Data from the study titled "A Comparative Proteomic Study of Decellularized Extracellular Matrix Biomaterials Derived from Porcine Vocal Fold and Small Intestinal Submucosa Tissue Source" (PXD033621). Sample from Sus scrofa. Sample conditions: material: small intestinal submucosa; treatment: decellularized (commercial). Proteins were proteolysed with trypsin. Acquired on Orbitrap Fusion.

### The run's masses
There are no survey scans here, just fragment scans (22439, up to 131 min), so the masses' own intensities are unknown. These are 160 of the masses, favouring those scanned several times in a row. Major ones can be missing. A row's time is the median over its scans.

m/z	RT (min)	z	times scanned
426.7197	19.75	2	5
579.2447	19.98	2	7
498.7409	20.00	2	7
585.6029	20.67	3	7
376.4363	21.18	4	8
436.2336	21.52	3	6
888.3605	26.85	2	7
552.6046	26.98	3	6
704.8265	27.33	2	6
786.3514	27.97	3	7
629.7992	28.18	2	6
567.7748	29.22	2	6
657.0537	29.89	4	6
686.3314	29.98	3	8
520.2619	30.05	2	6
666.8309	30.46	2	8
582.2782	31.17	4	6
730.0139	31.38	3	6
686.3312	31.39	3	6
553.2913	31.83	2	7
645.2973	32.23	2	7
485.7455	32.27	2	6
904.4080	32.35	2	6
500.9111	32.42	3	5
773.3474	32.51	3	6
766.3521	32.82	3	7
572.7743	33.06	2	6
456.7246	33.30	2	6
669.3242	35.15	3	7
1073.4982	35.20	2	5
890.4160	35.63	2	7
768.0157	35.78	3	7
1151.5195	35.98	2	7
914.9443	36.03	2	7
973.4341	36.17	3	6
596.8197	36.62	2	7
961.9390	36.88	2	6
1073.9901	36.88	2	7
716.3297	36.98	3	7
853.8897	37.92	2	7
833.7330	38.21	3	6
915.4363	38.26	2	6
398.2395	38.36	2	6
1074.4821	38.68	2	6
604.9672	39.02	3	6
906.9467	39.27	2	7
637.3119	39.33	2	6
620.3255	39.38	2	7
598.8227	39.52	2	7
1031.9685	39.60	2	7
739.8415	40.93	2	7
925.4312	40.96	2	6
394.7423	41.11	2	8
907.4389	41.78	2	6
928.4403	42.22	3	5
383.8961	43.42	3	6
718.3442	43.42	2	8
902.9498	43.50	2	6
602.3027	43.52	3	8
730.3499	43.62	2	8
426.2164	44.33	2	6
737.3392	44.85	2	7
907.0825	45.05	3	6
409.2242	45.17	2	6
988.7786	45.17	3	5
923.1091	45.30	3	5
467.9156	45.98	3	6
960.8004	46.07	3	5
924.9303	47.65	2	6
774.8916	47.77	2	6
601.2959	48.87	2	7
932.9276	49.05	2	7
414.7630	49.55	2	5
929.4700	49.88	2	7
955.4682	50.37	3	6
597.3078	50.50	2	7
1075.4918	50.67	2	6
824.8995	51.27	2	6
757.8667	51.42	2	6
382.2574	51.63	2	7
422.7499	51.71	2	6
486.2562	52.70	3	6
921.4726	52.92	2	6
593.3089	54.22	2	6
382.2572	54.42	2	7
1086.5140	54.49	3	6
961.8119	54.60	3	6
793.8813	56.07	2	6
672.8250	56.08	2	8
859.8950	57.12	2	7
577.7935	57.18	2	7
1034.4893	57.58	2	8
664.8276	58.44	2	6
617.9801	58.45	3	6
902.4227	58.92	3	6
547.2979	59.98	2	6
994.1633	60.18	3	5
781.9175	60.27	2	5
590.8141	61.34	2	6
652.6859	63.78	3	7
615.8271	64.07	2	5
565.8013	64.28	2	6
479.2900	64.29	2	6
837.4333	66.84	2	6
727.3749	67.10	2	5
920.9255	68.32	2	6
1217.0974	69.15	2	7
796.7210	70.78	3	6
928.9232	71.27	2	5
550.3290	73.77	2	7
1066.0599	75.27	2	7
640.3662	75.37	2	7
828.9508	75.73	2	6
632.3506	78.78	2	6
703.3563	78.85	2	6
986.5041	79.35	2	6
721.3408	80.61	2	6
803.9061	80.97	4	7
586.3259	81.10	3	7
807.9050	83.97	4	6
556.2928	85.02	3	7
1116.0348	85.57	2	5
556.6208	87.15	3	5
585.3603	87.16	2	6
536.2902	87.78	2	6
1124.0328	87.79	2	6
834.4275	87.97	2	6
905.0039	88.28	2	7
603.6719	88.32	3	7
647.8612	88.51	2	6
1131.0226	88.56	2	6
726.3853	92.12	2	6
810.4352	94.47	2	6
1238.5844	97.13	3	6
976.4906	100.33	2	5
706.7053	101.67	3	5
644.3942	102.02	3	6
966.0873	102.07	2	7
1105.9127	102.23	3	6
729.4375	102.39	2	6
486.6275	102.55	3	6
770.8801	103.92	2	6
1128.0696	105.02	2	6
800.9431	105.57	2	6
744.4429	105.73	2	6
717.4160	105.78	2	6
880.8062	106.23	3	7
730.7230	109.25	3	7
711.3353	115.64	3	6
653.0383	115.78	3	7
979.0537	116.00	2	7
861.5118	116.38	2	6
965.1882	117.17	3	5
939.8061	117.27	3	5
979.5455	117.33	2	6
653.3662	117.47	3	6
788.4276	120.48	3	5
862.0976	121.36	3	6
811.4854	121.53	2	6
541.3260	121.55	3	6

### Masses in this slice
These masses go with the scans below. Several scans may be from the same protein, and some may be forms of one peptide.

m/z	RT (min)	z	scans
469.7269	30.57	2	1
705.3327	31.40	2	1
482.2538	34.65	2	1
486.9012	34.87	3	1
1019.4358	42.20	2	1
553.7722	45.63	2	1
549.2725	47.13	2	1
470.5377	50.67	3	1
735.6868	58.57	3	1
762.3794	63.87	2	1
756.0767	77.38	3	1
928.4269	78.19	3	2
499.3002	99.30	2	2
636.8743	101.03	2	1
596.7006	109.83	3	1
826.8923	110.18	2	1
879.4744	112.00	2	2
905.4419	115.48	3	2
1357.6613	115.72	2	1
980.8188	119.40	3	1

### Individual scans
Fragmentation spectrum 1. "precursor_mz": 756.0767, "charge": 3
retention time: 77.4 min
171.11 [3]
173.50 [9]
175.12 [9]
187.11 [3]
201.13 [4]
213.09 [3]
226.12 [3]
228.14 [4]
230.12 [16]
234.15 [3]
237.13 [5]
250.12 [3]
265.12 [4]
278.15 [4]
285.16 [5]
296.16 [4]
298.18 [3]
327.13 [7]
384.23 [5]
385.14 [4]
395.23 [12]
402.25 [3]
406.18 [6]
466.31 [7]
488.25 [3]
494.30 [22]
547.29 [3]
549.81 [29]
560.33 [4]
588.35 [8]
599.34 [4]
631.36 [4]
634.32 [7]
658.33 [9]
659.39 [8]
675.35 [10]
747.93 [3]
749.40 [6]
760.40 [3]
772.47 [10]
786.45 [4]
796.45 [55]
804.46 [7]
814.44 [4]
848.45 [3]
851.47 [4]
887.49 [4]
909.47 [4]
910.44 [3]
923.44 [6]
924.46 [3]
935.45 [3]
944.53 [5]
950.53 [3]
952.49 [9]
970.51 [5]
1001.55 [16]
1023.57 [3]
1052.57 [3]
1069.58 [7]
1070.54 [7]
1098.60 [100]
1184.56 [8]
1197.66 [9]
Candidate: VGINYQPPTVVPGGDLAK(cm)VQR [75%]
Protein: Tubulin alpha-1B chain (TUBA1B, Q2XVP4), if the peptide is right
Peak assignments:
175.12  y1
402.25  y3
588.35  y4
659.39  y5
772.47  y6
887.49  y7
944.53  y8
1001.55  y9
1098.60  y10
549.81  y10²⁺
1197.66  y11
599.34  y11²⁺
747.93  y14²⁺
796.45  y15²⁺
384.23  b4
547.29  b5
675.35  b6
970.51  b9
1069.58  b10
851.47  y16-H2O²⁺
658.33  b6-NH3
952.49  b9-H2O
171.11  int. GI
201.13  int. TV
226.12  int. QP
228.14  int. IN
278.15  int. PPT-H2O
285.16  int. GIN
296.16  int. PPT
298.18  int. PTV
327.13  int. PGGD
395.23  int. PPTV
406.18  int. NYQ
494.30  int. PPTVV

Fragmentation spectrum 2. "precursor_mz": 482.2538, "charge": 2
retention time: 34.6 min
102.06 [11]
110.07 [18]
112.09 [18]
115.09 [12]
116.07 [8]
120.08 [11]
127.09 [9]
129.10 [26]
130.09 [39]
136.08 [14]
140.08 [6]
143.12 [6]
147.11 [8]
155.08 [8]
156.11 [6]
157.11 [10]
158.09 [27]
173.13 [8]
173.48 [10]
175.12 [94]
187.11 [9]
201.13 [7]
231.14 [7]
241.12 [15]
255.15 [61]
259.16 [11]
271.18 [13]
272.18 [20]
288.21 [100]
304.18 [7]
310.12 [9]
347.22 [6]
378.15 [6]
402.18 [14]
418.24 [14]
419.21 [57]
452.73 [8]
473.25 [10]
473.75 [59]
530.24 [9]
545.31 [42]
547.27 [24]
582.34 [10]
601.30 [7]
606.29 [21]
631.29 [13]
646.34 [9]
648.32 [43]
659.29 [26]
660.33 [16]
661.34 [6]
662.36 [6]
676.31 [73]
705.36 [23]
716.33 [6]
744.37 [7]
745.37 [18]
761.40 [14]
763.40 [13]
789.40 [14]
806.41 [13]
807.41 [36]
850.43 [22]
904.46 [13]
Candidate: RFDQELR [99%]
Protein: Laminin subunit alpha-5 (A0A480YRQ6)
Peak assignments:
175.12  y1
288.21  y2
545.31  y4
807.41  y6
304.18  b2
419.21  b3
547.27  b4
676.31  b5
789.40  b6
157.11  y1-H2O
158.09  y1-NH3
271.18  y2-NH3
402.18  b3-NH3
530.24  b4-NH3
659.29  b5-NH3
648.32  a5
761.40  a6
473.25  precursor-H2O²⁺
473.75  precursor-NH3²⁺
102.06  E immonium
112.09  R-NH3 immonium
120.08  F immonium

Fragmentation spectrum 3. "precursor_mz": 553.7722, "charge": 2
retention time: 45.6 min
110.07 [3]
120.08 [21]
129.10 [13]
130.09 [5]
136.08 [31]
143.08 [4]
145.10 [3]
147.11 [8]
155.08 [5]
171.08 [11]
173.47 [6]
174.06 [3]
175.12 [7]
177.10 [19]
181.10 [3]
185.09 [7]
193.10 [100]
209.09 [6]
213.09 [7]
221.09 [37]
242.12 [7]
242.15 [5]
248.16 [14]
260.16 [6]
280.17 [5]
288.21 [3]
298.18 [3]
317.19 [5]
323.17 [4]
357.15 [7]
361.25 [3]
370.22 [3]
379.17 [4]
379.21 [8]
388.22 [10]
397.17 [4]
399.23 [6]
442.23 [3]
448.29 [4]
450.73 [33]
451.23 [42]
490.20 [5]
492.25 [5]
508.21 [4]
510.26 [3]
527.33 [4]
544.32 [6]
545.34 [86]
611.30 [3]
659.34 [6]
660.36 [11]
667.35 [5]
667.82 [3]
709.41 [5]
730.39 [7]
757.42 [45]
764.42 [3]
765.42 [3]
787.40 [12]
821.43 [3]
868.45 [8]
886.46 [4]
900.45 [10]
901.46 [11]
Candidate: GYEPDPSITK [99%]
Protein: Ornithine transcarbamylase, mitochondrial (OTC, O19072)
Peak assignments:
147.11  y1
248.16  y2
361.25  y3
448.29  y4
545.34  y5
660.36  y6
757.42  y7
379.21  y7²⁺
886.46  y8
221.09  b2
129.10  y1-H2O
130.09  y1-NH3
527.33  y5-H2O
868.45  y8-H2O
193.10  a2
185.09  int. PS
213.09  int. PD
280.17  int. PSI-H2O
298.18  int. PSI
397.17  int. PDPS
399.23  int. PSIT
510.26  int. PDPSI
136.08  Y immonium

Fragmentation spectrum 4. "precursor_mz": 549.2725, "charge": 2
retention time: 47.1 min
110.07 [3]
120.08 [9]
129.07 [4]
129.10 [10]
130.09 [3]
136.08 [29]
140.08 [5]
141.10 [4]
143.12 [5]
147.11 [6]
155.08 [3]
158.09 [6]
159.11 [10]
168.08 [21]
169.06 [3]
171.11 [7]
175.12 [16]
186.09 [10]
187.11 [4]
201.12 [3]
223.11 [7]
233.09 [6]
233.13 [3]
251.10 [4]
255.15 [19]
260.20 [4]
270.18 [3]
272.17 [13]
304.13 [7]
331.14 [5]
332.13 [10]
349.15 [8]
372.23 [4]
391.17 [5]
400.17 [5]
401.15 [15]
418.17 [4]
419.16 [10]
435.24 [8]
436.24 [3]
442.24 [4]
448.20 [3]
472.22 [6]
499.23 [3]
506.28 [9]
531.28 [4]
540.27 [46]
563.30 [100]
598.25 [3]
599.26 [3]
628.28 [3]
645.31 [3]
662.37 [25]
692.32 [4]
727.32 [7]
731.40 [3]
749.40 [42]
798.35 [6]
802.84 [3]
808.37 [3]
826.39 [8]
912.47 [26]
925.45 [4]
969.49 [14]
Candidate: QGYSVGAYPR [99%]
Protein: Serum amyloid P-component (APCS, O19063)
Peak assignments:
175.12  y1
272.17  y2
435.24  y3
506.28  y4
563.30  y5
662.37  y6
749.40  y7
912.47  y8
969.49  y9
186.09  b2
349.15  b3
826.39  b8
255.15  y2-NH3
168.08  b2-H2O
169.06  b2-NH3
331.14  b3-H2O
332.13  b3-NH3
418.17  b4-H2O
419.16  b4-NH3
645.31  b7-H2O
808.37  b8-H2O
158.09  a2
540.27  precursor-H2O²⁺
129.07  int. GA
159.11  int. SV-CO
187.11  int. SV
223.11  int. YS-CO
233.09  int. YS-H2O
251.10  int. YS
136.08  Y immonium

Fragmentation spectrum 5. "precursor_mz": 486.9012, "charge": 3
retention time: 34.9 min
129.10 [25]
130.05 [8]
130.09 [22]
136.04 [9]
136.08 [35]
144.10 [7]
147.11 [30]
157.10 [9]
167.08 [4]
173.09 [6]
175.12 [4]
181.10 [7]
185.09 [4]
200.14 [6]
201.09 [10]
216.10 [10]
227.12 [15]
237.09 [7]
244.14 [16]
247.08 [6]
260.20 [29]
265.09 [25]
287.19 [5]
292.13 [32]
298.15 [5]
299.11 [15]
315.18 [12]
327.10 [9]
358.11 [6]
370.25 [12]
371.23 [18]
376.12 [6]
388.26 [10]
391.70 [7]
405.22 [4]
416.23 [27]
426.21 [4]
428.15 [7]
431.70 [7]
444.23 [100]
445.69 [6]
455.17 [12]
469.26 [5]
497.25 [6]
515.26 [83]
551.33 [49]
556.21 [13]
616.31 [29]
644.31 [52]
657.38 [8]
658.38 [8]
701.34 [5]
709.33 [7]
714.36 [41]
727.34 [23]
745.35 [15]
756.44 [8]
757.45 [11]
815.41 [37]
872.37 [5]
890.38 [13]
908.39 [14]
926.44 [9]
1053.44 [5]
Candidate: SRAEAETM(diox)YQIK [90%]
Protein: Keratin, type II cytoskeletal 8 (A0A480KAI2) (or a close relative)
Peak assignments:
147.11  y1
260.20  y2
388.26  y3
551.33  y4
714.36  y5
815.41  y6
244.14  b2
315.18  b3
444.23  b4
515.26  b5
644.31  b6
908.39  b8
129.10  y1-H2O
130.09  y1-NH3
370.25  y3-H2O
371.23  y3-NH3
926.44  y7-H2O
227.12  b2-NH3
298.15  b3-NH3
426.21  b4-H2O
497.25  b5-H2O
727.34  b7-H2O
890.38  b8-H2O
445.69  b8-H2O²⁺
1053.44  b9-H2O
287.19  a3
416.23  a4
616.31  a6
173.09  int. AE-CO
201.09  int. AE
237.09  int. TM(diox)-CO
247.08  int. TM(diox)-H2O
265.09  int. TM(diox)
292.13  int. YQ
299.11  int. M(diox)Y-CO
327.10  int. M(diox)Y
405.22  int. YQI
428.15  int. TM(diox)Y
455.17  int. M(diox)YQ
556.21  int. TM(diox)YQ
136.08  Y immonium

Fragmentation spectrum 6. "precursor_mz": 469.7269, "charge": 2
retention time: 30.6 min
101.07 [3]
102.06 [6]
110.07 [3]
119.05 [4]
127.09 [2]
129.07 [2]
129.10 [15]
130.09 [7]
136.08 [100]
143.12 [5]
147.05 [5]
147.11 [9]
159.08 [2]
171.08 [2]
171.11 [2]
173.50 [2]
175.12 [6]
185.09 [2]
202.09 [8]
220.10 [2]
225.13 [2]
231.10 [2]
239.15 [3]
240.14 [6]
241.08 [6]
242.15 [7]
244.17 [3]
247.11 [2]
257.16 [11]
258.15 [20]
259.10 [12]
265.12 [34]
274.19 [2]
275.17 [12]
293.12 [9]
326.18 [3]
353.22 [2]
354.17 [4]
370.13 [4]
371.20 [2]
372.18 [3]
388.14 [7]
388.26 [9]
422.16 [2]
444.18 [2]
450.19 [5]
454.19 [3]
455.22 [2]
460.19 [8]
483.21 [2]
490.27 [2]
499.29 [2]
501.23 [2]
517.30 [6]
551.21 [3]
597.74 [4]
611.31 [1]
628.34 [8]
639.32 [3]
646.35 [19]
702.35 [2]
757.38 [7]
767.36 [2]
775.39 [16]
Candidate: YEEEIQK [99%]
Protein: Keratin, type II cytoskeletal 8 (A0A480KAI2) (or a close relative)
Peak assignments:
147.11  y1
275.17  y2
388.26  y3
517.30  y4
646.35  y5
775.39  y6
293.12  b2
422.16  b3
551.21  b4
129.10  y1-H2O
130.09  y1-NH3
257.16  y2-H2O
258.15  y2-NH3
499.29  y4-H2O
628.34  y5-H2O
757.38  y6-H2O
265.12  a2
231.10  int. EE-CO
241.08  int. EE-H2O
242.15  int. IQ
259.10  int. EE
354.17  int. EEI-H2O
370.13  int. EEE-H2O
371.20  int. EIQ
372.18  int. EEI
388.14  int. EEE
501.23  int. EEEI
101.07  Q immonium
102.06  E immonium
136.08  Y immonium

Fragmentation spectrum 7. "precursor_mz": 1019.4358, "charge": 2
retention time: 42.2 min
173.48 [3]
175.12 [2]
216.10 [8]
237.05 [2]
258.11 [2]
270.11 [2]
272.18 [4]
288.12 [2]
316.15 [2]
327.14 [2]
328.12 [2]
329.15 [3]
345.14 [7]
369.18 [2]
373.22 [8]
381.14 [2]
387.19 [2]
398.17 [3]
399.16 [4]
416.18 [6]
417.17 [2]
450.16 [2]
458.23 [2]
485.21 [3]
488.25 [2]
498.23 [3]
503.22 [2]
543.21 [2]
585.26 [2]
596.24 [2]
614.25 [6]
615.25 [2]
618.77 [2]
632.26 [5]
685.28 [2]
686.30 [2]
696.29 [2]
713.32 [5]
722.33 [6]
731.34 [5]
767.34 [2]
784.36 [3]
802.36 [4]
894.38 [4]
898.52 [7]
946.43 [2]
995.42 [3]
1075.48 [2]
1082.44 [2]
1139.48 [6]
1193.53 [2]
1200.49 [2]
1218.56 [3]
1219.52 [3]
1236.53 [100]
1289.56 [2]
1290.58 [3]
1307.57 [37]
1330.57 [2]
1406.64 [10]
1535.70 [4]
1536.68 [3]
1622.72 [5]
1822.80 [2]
Candidate: SQEASEVAPGSTGDM(diox)ADTPR [90%]
Protein: Septin-9 isoform b (A0A480MI58)
Peak assignments:
175.12  y1
272.18  y2
373.22  y3
488.25  y4
722.33  y6
894.38  y8
995.42  y9
1139.48  y11
1236.53  y12
618.77  y12²⁺
1307.57  y13
1406.64  y14
1535.70  y15
1622.72  y16
1822.80  y18
216.10  b2
345.14  b3
416.18  b4
503.22  b5
632.26  b6
731.34  b7
802.36  b8
1289.56  y13-H2O
327.14  b3-H2O
328.12  b3-NH3
398.17  b4-H2O
399.16  b4-NH3
485.21  b5-H2O
614.25  b6-H2O
713.32  b7-H2O
784.36  b8-H2O
258.11  int. QE
270.11  int. EAS-H2O
288.12  int. EAS
316.15  int. SEV
329.15  int. QEA
387.19  int. ASEV
1290.58  y13-H2O M+1

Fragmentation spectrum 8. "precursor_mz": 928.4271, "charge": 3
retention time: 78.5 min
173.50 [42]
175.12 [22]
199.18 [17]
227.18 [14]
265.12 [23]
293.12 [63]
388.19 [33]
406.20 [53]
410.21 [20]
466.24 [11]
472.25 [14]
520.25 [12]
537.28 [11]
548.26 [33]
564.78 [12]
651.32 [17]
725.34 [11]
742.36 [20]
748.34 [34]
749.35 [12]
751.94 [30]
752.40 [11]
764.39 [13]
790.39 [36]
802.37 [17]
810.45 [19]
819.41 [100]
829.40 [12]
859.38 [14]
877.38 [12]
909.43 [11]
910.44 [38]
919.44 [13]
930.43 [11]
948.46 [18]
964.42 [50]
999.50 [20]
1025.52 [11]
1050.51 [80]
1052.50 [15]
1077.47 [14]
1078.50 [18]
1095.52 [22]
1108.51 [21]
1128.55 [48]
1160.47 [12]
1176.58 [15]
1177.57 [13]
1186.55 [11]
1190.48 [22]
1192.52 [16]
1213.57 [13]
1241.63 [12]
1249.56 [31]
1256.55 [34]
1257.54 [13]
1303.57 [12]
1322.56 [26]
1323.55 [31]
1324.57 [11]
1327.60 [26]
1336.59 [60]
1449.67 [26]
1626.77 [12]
Candidate: AYHEQLSVAEITNAC(cm)FEPANQM(diox)VK [40%]
Protein: Tubulin alpha-1B chain (TUBA1B, Q2XVP4) (or a close relative), if the peptide is right
Peak assignments:
537.28  y4
651.32  y5
819.41  y7
410.21  y7²⁺
948.46  y8
1095.52  y9
1256.55  y10
742.36  b6
829.40  b7
999.50  b9
1128.55  b10
564.78  b10²⁺
1241.63  b11
764.39  b14²⁺
520.25  y4-NH3
930.43  y8-H2O
1078.50  y9-NH3
725.34  b6-NH3
910.44  b8-H2O
909.43  b16-H2O²⁺

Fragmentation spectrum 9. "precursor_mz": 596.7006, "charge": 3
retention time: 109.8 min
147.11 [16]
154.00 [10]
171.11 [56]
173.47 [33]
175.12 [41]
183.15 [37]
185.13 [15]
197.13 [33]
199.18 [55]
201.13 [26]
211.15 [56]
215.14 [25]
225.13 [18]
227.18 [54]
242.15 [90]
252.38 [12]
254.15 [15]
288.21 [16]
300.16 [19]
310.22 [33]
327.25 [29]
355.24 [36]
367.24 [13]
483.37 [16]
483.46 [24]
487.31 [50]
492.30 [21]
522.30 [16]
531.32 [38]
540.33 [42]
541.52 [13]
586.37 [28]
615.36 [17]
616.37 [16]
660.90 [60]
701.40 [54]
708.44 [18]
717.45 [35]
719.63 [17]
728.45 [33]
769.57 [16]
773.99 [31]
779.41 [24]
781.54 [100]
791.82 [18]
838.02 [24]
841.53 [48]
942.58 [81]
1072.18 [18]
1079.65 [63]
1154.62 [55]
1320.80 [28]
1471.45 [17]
Candidate: LGALIAGIHTLLQQALR [99%]
Protein: COMM domain-containing protein 5 (A0A481D9X1)
Peak assignments:
175.12  y1
288.21  y2
487.31  y4
615.36  y5
728.45  y6
841.53  y7
942.58  y8
1079.65  y9
540.33  y9²⁺
1320.80  y12
660.90  y12²⁺
717.45  y13²⁺
773.99  y14²⁺
838.02  y16²⁺
171.11  b2
242.15  b3
355.24  b4
531.32  y9-H2O²⁺
616.37  y11-H2O²⁺
708.44  y13-H2O²⁺
327.25  a4
185.13  int. AL
197.13  int. TL-H2O
199.18  int. LI-CO
215.14  int. TL
227.18  int. LI

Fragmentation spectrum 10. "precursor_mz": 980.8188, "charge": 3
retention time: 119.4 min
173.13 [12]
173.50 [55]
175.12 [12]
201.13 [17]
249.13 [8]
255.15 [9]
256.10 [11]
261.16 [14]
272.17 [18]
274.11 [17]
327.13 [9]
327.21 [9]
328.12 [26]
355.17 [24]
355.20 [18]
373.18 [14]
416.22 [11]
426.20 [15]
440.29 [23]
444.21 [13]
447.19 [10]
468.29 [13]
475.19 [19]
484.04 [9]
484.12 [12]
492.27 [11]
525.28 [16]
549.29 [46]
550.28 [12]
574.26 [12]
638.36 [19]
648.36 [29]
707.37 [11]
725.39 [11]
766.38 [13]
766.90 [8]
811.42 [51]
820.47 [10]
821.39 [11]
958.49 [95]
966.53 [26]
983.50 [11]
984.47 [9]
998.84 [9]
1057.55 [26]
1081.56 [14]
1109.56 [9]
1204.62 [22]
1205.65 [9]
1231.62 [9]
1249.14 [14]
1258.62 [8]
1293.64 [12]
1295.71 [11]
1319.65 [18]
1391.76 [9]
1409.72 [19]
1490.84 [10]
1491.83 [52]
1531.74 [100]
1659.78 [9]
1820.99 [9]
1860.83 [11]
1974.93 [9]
Candidate: GDTVAPGAEGLLSLQPDDFVFYVGGYPR [99%]
Protein: Laminin subunit alpha-5 (A0A480YRQ6)
Peak assignments:
175.12  y1
272.17  y2
492.27  y4
549.29  y5
648.36  y6
811.42  y7
958.49  y8
1057.55  y9
1204.62  y10
1319.65  y11
1531.74  y13
766.38  y13²⁺
1659.78  y14
1249.14  y23²⁺
274.11  b3
373.18  b4
444.21  b5
1081.56  b12
1409.72  b15
255.15  y2-NH3
821.39  y14-H2O²⁺
256.10  b3-H2O
355.17  b4-H2O
426.20  b5-H2O
416.22  a5
173.13  int. TV-CO
201.13  int. TV
328.12  int. PDD
475.19  int. PDDF
525.28  int. PGAEGL
574.26  int. PDDFV

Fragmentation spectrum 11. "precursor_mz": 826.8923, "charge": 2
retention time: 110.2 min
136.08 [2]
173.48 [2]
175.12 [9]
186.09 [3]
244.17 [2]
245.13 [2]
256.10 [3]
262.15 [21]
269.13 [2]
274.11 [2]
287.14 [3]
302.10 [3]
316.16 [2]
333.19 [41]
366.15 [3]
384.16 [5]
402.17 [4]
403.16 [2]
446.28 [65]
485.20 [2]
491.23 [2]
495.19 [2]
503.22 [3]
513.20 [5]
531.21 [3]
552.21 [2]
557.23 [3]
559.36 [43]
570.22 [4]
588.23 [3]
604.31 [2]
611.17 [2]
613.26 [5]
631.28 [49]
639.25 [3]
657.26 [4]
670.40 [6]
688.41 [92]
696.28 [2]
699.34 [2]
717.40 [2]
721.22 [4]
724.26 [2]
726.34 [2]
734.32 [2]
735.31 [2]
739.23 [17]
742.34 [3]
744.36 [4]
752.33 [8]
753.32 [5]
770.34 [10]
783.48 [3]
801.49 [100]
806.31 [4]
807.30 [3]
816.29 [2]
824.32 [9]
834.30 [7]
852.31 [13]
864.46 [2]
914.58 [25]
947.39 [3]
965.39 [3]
Candidate: GAGTDEGC(triox)LIEILASR [90%]
Protein: Annexin A4 (ANXA4, P08132)
Peak assignments:
175.12  y1
262.15  y2
333.19  y3
446.28  y4
559.36  y5
688.41  y6
801.49  y7
914.58  y8
186.09  b3
287.14  b4
402.17  b5
531.21  b6
588.23  b7
739.23  b8
852.31  b9
965.39  b10
245.13  y2-NH3
316.16  y3-NH3
670.40  y6-H2O
783.48  y7-H2O
269.13  b4-H2O
384.16  b5-H2O
513.20  b6-H2O
570.22  b7-H2O
721.22  b8-H2O
834.30  b9-H2O
947.39  b10-H2O
503.22  a6
824.32  a9
256.10  int. GTD-H2O
274.11  int. GTD
302.10  int. DEG

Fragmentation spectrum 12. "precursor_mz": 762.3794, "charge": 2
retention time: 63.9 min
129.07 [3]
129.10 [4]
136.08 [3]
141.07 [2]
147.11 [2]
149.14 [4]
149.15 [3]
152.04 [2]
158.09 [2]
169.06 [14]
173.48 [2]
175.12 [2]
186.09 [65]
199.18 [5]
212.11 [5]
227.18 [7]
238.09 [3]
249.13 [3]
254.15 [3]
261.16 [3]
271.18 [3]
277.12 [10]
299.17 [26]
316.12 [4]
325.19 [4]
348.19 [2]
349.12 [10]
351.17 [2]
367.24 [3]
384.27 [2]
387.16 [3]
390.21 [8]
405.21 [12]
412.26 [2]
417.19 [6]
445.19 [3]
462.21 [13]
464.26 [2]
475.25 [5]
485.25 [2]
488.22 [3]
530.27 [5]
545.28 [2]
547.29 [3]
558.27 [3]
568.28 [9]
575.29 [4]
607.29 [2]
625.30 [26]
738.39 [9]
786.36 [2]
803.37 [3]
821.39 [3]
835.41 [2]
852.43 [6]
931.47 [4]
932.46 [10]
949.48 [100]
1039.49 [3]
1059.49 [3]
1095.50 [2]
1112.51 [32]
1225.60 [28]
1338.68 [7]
Candidate: GQILM(diox)PNIGYGSNK [90%]
Protein: Large ribosomal subunit protein eL32 (RPL32, Q6QAT0)
Peak assignments:
147.11  y1
261.16  y2
348.19  y3
405.21  y4
568.28  y5
625.30  y6
738.39  y7
852.43  y8
949.48  y9
475.25  y9²⁺
1112.51  y10
1225.60  y11
1338.68  y12
186.09  b2
299.17  b3
412.26  b4
575.29  b5
129.10  y1-H2O
607.29  y6-H2O
835.41  y8-NH3
931.47  y9-H2O
932.46  y9-NH3
1095.50  y10-NH3
169.06  b2-NH3
558.27  b5-NH3
158.09  a2
271.18  a3
384.27  a4
547.29  a5
199.18  int. IL-CO
212.11  int. PN
227.18  int. IL
249.13  int. LM(diox)-CO
277.12  int. LM(diox)
325.19  int. PNI
390.21  int. ILM(diox)
488.22  int. LM(diox)PN
545.28  int. PNIGY
136.08  Y immonium

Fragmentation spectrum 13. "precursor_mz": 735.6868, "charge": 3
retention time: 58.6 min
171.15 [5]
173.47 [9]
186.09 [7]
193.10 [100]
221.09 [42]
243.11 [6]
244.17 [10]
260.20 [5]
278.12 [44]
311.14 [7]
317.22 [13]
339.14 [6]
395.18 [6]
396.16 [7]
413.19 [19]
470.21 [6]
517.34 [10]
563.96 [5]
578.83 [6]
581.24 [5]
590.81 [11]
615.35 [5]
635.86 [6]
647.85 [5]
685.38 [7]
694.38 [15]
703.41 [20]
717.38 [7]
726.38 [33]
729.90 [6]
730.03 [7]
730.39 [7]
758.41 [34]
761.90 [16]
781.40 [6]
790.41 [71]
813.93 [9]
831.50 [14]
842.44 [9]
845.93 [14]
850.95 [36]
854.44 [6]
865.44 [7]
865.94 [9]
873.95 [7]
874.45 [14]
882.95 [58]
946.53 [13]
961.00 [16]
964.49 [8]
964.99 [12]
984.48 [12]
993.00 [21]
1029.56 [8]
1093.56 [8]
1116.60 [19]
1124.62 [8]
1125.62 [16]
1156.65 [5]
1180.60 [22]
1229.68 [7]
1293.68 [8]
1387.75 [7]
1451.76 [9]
Candidate: GYGYGQGAGTLSM(ox)DKGESLGIK [99%]
Protein: Cysteine and glycine-rich protein 1 (CSRP1, A0A8D0PXJ1)
Peak assignments:
260.20  y2
317.22  y3
517.34  y5
703.41  y7
831.50  y8
946.53  y9
1093.56  y10
1180.60  y11
590.81  y11²⁺
1293.68  y12
1451.76  y14
726.38  y14²⁺
761.90  y15²⁺
790.41  y16²⁺
854.44  y17²⁺
882.95  y18²⁺
964.49  y19²⁺
993.00  y20²⁺
221.09  b2
278.12  b3
1116.60  y11-CH4SO
1229.68  y12-CH4SO
1387.75  y14-CH4SO
694.38  y14-CH4SO²⁺
717.38  y14-H2O²⁺
729.90  y15-CH4SO²⁺
758.41  y16-CH4SO²⁺
781.40  y16-H2O²⁺
845.93  y17-NH3²⁺
850.95  y18-CH4SO²⁺
873.95  y18-H2O²⁺
874.45  y18-NH3²⁺
961.00  y20-CH4SO²⁺
984.48  y20-NH3²⁺
193.10  a2
186.09  int. GQ
243.11  int. GQG
964.99  y19²⁺ M+1

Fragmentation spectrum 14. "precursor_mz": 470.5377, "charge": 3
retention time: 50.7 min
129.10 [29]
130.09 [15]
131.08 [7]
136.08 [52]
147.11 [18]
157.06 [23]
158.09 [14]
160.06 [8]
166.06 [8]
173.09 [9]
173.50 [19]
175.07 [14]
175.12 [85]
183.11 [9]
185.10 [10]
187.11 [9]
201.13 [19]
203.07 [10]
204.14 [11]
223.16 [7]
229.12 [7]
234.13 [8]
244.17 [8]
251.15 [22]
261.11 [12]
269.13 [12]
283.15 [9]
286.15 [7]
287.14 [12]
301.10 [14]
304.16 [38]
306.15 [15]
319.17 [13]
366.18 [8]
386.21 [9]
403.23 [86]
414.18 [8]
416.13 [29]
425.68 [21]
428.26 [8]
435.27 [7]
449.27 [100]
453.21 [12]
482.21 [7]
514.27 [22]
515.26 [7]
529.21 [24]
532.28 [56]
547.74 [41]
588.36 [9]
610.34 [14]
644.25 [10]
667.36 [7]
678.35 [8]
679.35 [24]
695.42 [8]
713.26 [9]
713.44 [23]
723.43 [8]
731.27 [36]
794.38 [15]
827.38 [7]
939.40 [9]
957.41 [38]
Candidate: SDIHM(diox)DFEVER [90%]
Protein: Coagulation factor XIII A chain (F13A1, A0A8D0SF31)
Peak assignments:
175.12  y1
304.16  y2
403.23  y3
532.28  y4
679.35  y5
794.38  y6
957.41  y7
547.74  y8²⁺
203.07  b2
453.21  b4
731.27  b6
158.09  y1-NH3
286.15  y2-H2O
287.14  y2-NH3
386.21  y3-NH3
514.27  y4-H2O
939.40  y7-H2O
713.26  b6-H2O
175.07  a2
201.13  int. DI-CO
223.16  int. IH-CO
229.12  int. DI
251.15  int. IH
301.10  int. HM(diox)
366.18  int. DIH
414.18  int. IHM(diox)
416.13  int. HM(diox)D
529.21  int. DIHM(diox)

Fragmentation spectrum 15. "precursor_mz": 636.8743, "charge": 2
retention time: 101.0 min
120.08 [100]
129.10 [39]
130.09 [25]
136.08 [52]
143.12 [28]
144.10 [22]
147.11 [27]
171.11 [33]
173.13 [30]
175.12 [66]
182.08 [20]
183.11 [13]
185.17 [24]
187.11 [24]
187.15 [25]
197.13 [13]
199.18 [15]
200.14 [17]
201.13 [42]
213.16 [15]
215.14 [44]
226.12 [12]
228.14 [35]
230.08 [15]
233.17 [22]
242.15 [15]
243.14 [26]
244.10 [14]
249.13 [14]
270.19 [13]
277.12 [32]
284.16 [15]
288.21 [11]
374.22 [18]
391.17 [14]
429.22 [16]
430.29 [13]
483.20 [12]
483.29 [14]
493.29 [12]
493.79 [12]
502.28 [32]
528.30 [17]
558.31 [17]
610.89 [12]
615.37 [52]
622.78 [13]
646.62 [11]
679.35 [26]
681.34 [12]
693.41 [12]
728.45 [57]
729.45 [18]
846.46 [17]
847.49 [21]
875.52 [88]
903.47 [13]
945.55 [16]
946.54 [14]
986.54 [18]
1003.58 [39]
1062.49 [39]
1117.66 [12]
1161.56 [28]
Candidate: GLVQFLLQAGAR [99%]
Protein: NF-kappa-B inhibitor epsilon (NFKBIE, A0A8D0N9W0)
Peak assignments:
175.12  y1
374.22  y4
502.28  y5
615.37  y6
728.45  y7
875.52  y8
1003.58  y9
171.11  b2
270.19  b3
986.54  y9-NH3
528.30  b5-NH3
143.12  a2
120.08  F immonium

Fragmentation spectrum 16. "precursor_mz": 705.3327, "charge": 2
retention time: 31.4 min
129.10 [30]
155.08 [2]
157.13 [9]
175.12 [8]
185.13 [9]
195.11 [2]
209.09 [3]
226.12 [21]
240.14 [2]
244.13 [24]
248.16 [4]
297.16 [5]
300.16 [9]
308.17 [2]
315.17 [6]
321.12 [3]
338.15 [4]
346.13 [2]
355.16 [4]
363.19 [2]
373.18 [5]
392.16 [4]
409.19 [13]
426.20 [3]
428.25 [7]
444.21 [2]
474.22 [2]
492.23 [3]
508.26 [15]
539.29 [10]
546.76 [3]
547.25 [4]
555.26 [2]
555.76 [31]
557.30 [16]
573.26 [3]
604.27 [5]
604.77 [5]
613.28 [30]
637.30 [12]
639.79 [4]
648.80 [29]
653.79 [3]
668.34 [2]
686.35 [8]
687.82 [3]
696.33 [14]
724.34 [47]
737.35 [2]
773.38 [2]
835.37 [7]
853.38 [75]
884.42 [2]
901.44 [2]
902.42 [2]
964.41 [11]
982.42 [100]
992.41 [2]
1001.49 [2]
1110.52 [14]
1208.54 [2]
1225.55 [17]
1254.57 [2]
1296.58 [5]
Candidate: LADKEESEVAM(diox)R [90%]
Protein: Protein-glutamine gamma-glutamyltransferase 2 (TGM2, A0A8D0VPR5)
Peak assignments:
175.12  y1
338.15  y2
409.19  y3
508.26  y4
637.30  y5
724.34  y6
853.38  y7
982.42  y8
1110.52  y9
555.76  y9²⁺
1225.55  y10
613.28  y10²⁺
1296.58  y11
648.80  y11²⁺
185.13  b2
300.16  b3
428.25  b4
557.30  b5
686.35  b6
773.38  b7
902.42  b8
1001.49  b9
321.12  y2-NH3
392.16  y3-NH3
835.37  y7-H2O
964.41  y8-H2O
546.76  y9-H2O²⁺
547.25  y9-NH3²⁺
604.27  y10-H2O²⁺
604.77  y10-NH3²⁺
639.79  y11-H2O²⁺
539.29  b5-H2O
668.34  b6-H2O
157.13  a2
696.33  precursor-H2O²⁺
244.13  int. DK
315.17  int. ADK
346.13  int. EES
355.16  int. DKE-H2O
373.18  int. DKE
444.21  int. ADKE
474.22  int. KEES

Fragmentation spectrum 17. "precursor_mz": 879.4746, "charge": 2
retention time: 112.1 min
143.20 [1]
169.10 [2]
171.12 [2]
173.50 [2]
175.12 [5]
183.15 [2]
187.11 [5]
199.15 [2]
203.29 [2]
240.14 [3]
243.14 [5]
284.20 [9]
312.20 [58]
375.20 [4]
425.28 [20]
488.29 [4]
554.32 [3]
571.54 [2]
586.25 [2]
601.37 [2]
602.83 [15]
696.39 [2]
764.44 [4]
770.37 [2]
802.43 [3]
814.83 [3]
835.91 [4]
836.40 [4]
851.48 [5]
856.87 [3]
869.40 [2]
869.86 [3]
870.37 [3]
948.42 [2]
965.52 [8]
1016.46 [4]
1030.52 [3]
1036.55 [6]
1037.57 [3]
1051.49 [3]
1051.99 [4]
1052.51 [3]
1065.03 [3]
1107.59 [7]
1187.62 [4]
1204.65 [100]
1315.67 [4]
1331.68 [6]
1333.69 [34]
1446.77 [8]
Candidate: (fo)-GLLIEPAANSYLLAER [80%]
Protein: Protein-glutamine gamma-glutamyltransferase 2 (TGM2, A0A8D0VPR5), if the peptide is right
Peak assignments:
175.12  y1
375.20  y3
488.29  y4
601.37  y5
764.44  y6
851.48  y7
965.52  y8
1036.55  y9
1107.59  y10
1204.65  y11
602.83  y11²⁺
1333.69  y12
1446.77  y13
312.20  b3
425.28  b4
554.32  b5
1187.62  y11-NH3
1315.67  y12-H2O
171.12  a2
284.20  a3
169.10  int. PA
240.14  int. PAA
243.14  int. IE

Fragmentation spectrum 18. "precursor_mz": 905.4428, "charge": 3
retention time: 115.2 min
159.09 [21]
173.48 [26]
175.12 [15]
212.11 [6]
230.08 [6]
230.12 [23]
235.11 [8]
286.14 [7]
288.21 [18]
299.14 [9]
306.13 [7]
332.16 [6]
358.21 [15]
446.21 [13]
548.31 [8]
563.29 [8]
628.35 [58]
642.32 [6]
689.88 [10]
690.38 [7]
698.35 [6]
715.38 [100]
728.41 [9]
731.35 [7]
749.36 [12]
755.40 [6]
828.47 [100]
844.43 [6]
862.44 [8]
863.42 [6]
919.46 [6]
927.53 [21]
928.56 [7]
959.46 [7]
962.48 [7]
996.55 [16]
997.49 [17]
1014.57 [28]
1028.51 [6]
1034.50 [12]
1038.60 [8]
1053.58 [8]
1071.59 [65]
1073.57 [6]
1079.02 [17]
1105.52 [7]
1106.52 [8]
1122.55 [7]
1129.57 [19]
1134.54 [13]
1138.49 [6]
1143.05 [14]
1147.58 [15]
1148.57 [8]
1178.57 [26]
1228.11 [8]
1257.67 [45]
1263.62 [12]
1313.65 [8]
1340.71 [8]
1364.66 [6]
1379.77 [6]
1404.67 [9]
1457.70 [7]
Candidate: TQSFVGEIGDLYM(ox)WGSVLSPNEIR [99%]
Protein: Serum amyloid P-component (APCS, O19063)
Peak assignments:
175.12  y1
288.21  y2
628.35  y5
715.38  y6
828.47  y7
927.53  y8
1014.57  y9
1071.59  y10
1257.67  y11
230.12  b2
563.29  b5
749.36  b7
862.44  b8
919.46  b9
1034.50  b10
1147.58  b11
1457.70  b13
698.35  y6-NH3
996.55  y9-H2O
1053.58  y10-H2O
1340.71  y12-CH4SO
212.11  b2-H2O
299.14  b3-H2O
446.21  b4-H2O
731.35  b7-H2O
844.43  b8-H2O
1129.57  b11-H2O
235.11  int. SF
286.14  int. VGE
159.09  W immonium

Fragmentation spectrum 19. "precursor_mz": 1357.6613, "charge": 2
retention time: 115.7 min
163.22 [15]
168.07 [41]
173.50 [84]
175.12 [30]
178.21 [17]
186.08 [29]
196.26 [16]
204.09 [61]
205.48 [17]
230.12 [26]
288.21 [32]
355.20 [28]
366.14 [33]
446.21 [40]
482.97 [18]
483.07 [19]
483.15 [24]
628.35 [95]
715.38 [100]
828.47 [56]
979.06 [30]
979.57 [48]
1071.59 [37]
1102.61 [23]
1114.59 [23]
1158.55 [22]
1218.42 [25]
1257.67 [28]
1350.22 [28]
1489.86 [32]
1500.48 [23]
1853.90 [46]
Same neutral mass as scan 18, in a different charge state and at about the same time. Recurring here: that scan's b2, y1, y2, y5, y6, y7, y10 and y11.
Candidate: TQSFVGEIGDLYM(ox)WGSVLSPNEIR [90%]
Protein: Serum amyloid P-component (APCS, O19063)
Peak assignments:
175.12  y1
288.21  y2
628.35  y5
715.38  y6
828.47  y7
1071.59  y10
1257.67  y11
230.12  b2
446.21  b4-H2O

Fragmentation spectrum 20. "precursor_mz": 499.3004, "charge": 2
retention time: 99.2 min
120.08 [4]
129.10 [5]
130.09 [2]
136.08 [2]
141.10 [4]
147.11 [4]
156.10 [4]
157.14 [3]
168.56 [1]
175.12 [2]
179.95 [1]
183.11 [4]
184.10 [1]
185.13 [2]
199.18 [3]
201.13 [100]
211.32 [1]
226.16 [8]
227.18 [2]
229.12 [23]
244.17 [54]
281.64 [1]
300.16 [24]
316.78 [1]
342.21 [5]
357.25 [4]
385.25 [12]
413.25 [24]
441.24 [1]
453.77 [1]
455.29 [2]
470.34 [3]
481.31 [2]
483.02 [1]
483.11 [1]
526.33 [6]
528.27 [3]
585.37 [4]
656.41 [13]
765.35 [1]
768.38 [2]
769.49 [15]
Candidate: DILADLIPK [99%]
Protein: Citrate synthase, mitochondrial (CS, P00889)
Peak assignments:
147.11  y1
244.17  y2
357.25  y3
470.34  y4
585.37  y5
656.41  y6
769.49  y7
385.25  y7²⁺
229.12  b2
342.21  b3
413.25  b4
528.27  b5
129.10  y1-H2O
130.09  y1-NH3
226.16  y2-H2O
201.13  a2
157.14  int. LA-CO
185.13  int. LA
199.18  int. IL-CO
227.18  int. IL
300.16  int. LAD

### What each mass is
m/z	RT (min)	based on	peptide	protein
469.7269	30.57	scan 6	YEEEIQK	Keratin, type II cytoskeletal 8 (A0A480KAI2) (or a close relative)
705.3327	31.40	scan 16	LADKEESEVAM(diox)R	TGM2
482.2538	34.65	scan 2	RFDQELR	Laminin subunit alpha-5 (A0A480YRQ6)
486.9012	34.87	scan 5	SRAEAETM(diox)YQIK	Keratin, type II cytoskeletal 8 (A0A480KAI2) (or a close relative)
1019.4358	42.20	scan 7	SQEASEVAPGSTGDM(diox)ADTPR	Septin-9 isoform b (A0A480MI58)
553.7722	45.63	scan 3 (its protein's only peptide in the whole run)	GYEPDPSITK	OTC (rests on one peptide)
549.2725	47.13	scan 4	QGYSVGAYPR	APCS
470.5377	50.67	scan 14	SDIHM(diox)DFEVER	F13A1
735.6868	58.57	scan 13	GYGYGQGAGTLSM(ox)DKGESLGIK	CSRP1
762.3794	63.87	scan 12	GQILM(diox)PNIGYGSNK	RPL32
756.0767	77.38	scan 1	VGINYQPPTVVPGGDLAK(cm)VQR (uncertain)	TUBA1B, if the peptide is right
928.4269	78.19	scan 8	AYHEQLSVAEITNAC(cm)FEPANQM(diox)VK (only a guess)	TUBA1B (or a close relative), if the peptide is right
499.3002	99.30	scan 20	DILADLIPK	CS
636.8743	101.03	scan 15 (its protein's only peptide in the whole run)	GLVQFLLQAGAR	NFKBIE (rests on one peptide)
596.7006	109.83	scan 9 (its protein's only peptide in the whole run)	LGALIAGIHTLLQQALR	COMM domain-containing protein 5 (A0A481D9X1) (rests on one peptide)
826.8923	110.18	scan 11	GAGTDEGC(triox)LIEILASR	ANXA4
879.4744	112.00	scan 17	(fo)-GLLIEPAANSYLLAER (uncertain)	TGM2, if the peptide is right
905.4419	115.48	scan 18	TQSFVGEIGDLYM(ox)WGSVLSPNEIR	APCS
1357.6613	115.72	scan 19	TQSFVGEIGDLYM(ox)WGSVLSPNEIR	APCS
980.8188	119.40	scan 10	GDTVAPGAEGLLSLQPDDFVFYVGGYPR	Laminin subunit alpha-5 (A0A480YRQ6)

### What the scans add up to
- Scans 2 and 10: 2 peptides of Laminin subunit alpha-5 (A0A480YRQ6). These scans cover residues 2863-2890 and 2972-2978 of its 3707 residues.
- Scans 4, 18 and 19: 2 peptides of Serum amyloid P-component (APCS, O19063). These scans cover residues 140-149 and 166-189 of its 224 residues.
- Scans 5 and 6: 2 peptides of Keratin, type II cytoskeletal 8 (A0A480KAI2). These scans cover residues 222-228 and 317-328 of its 524 residues.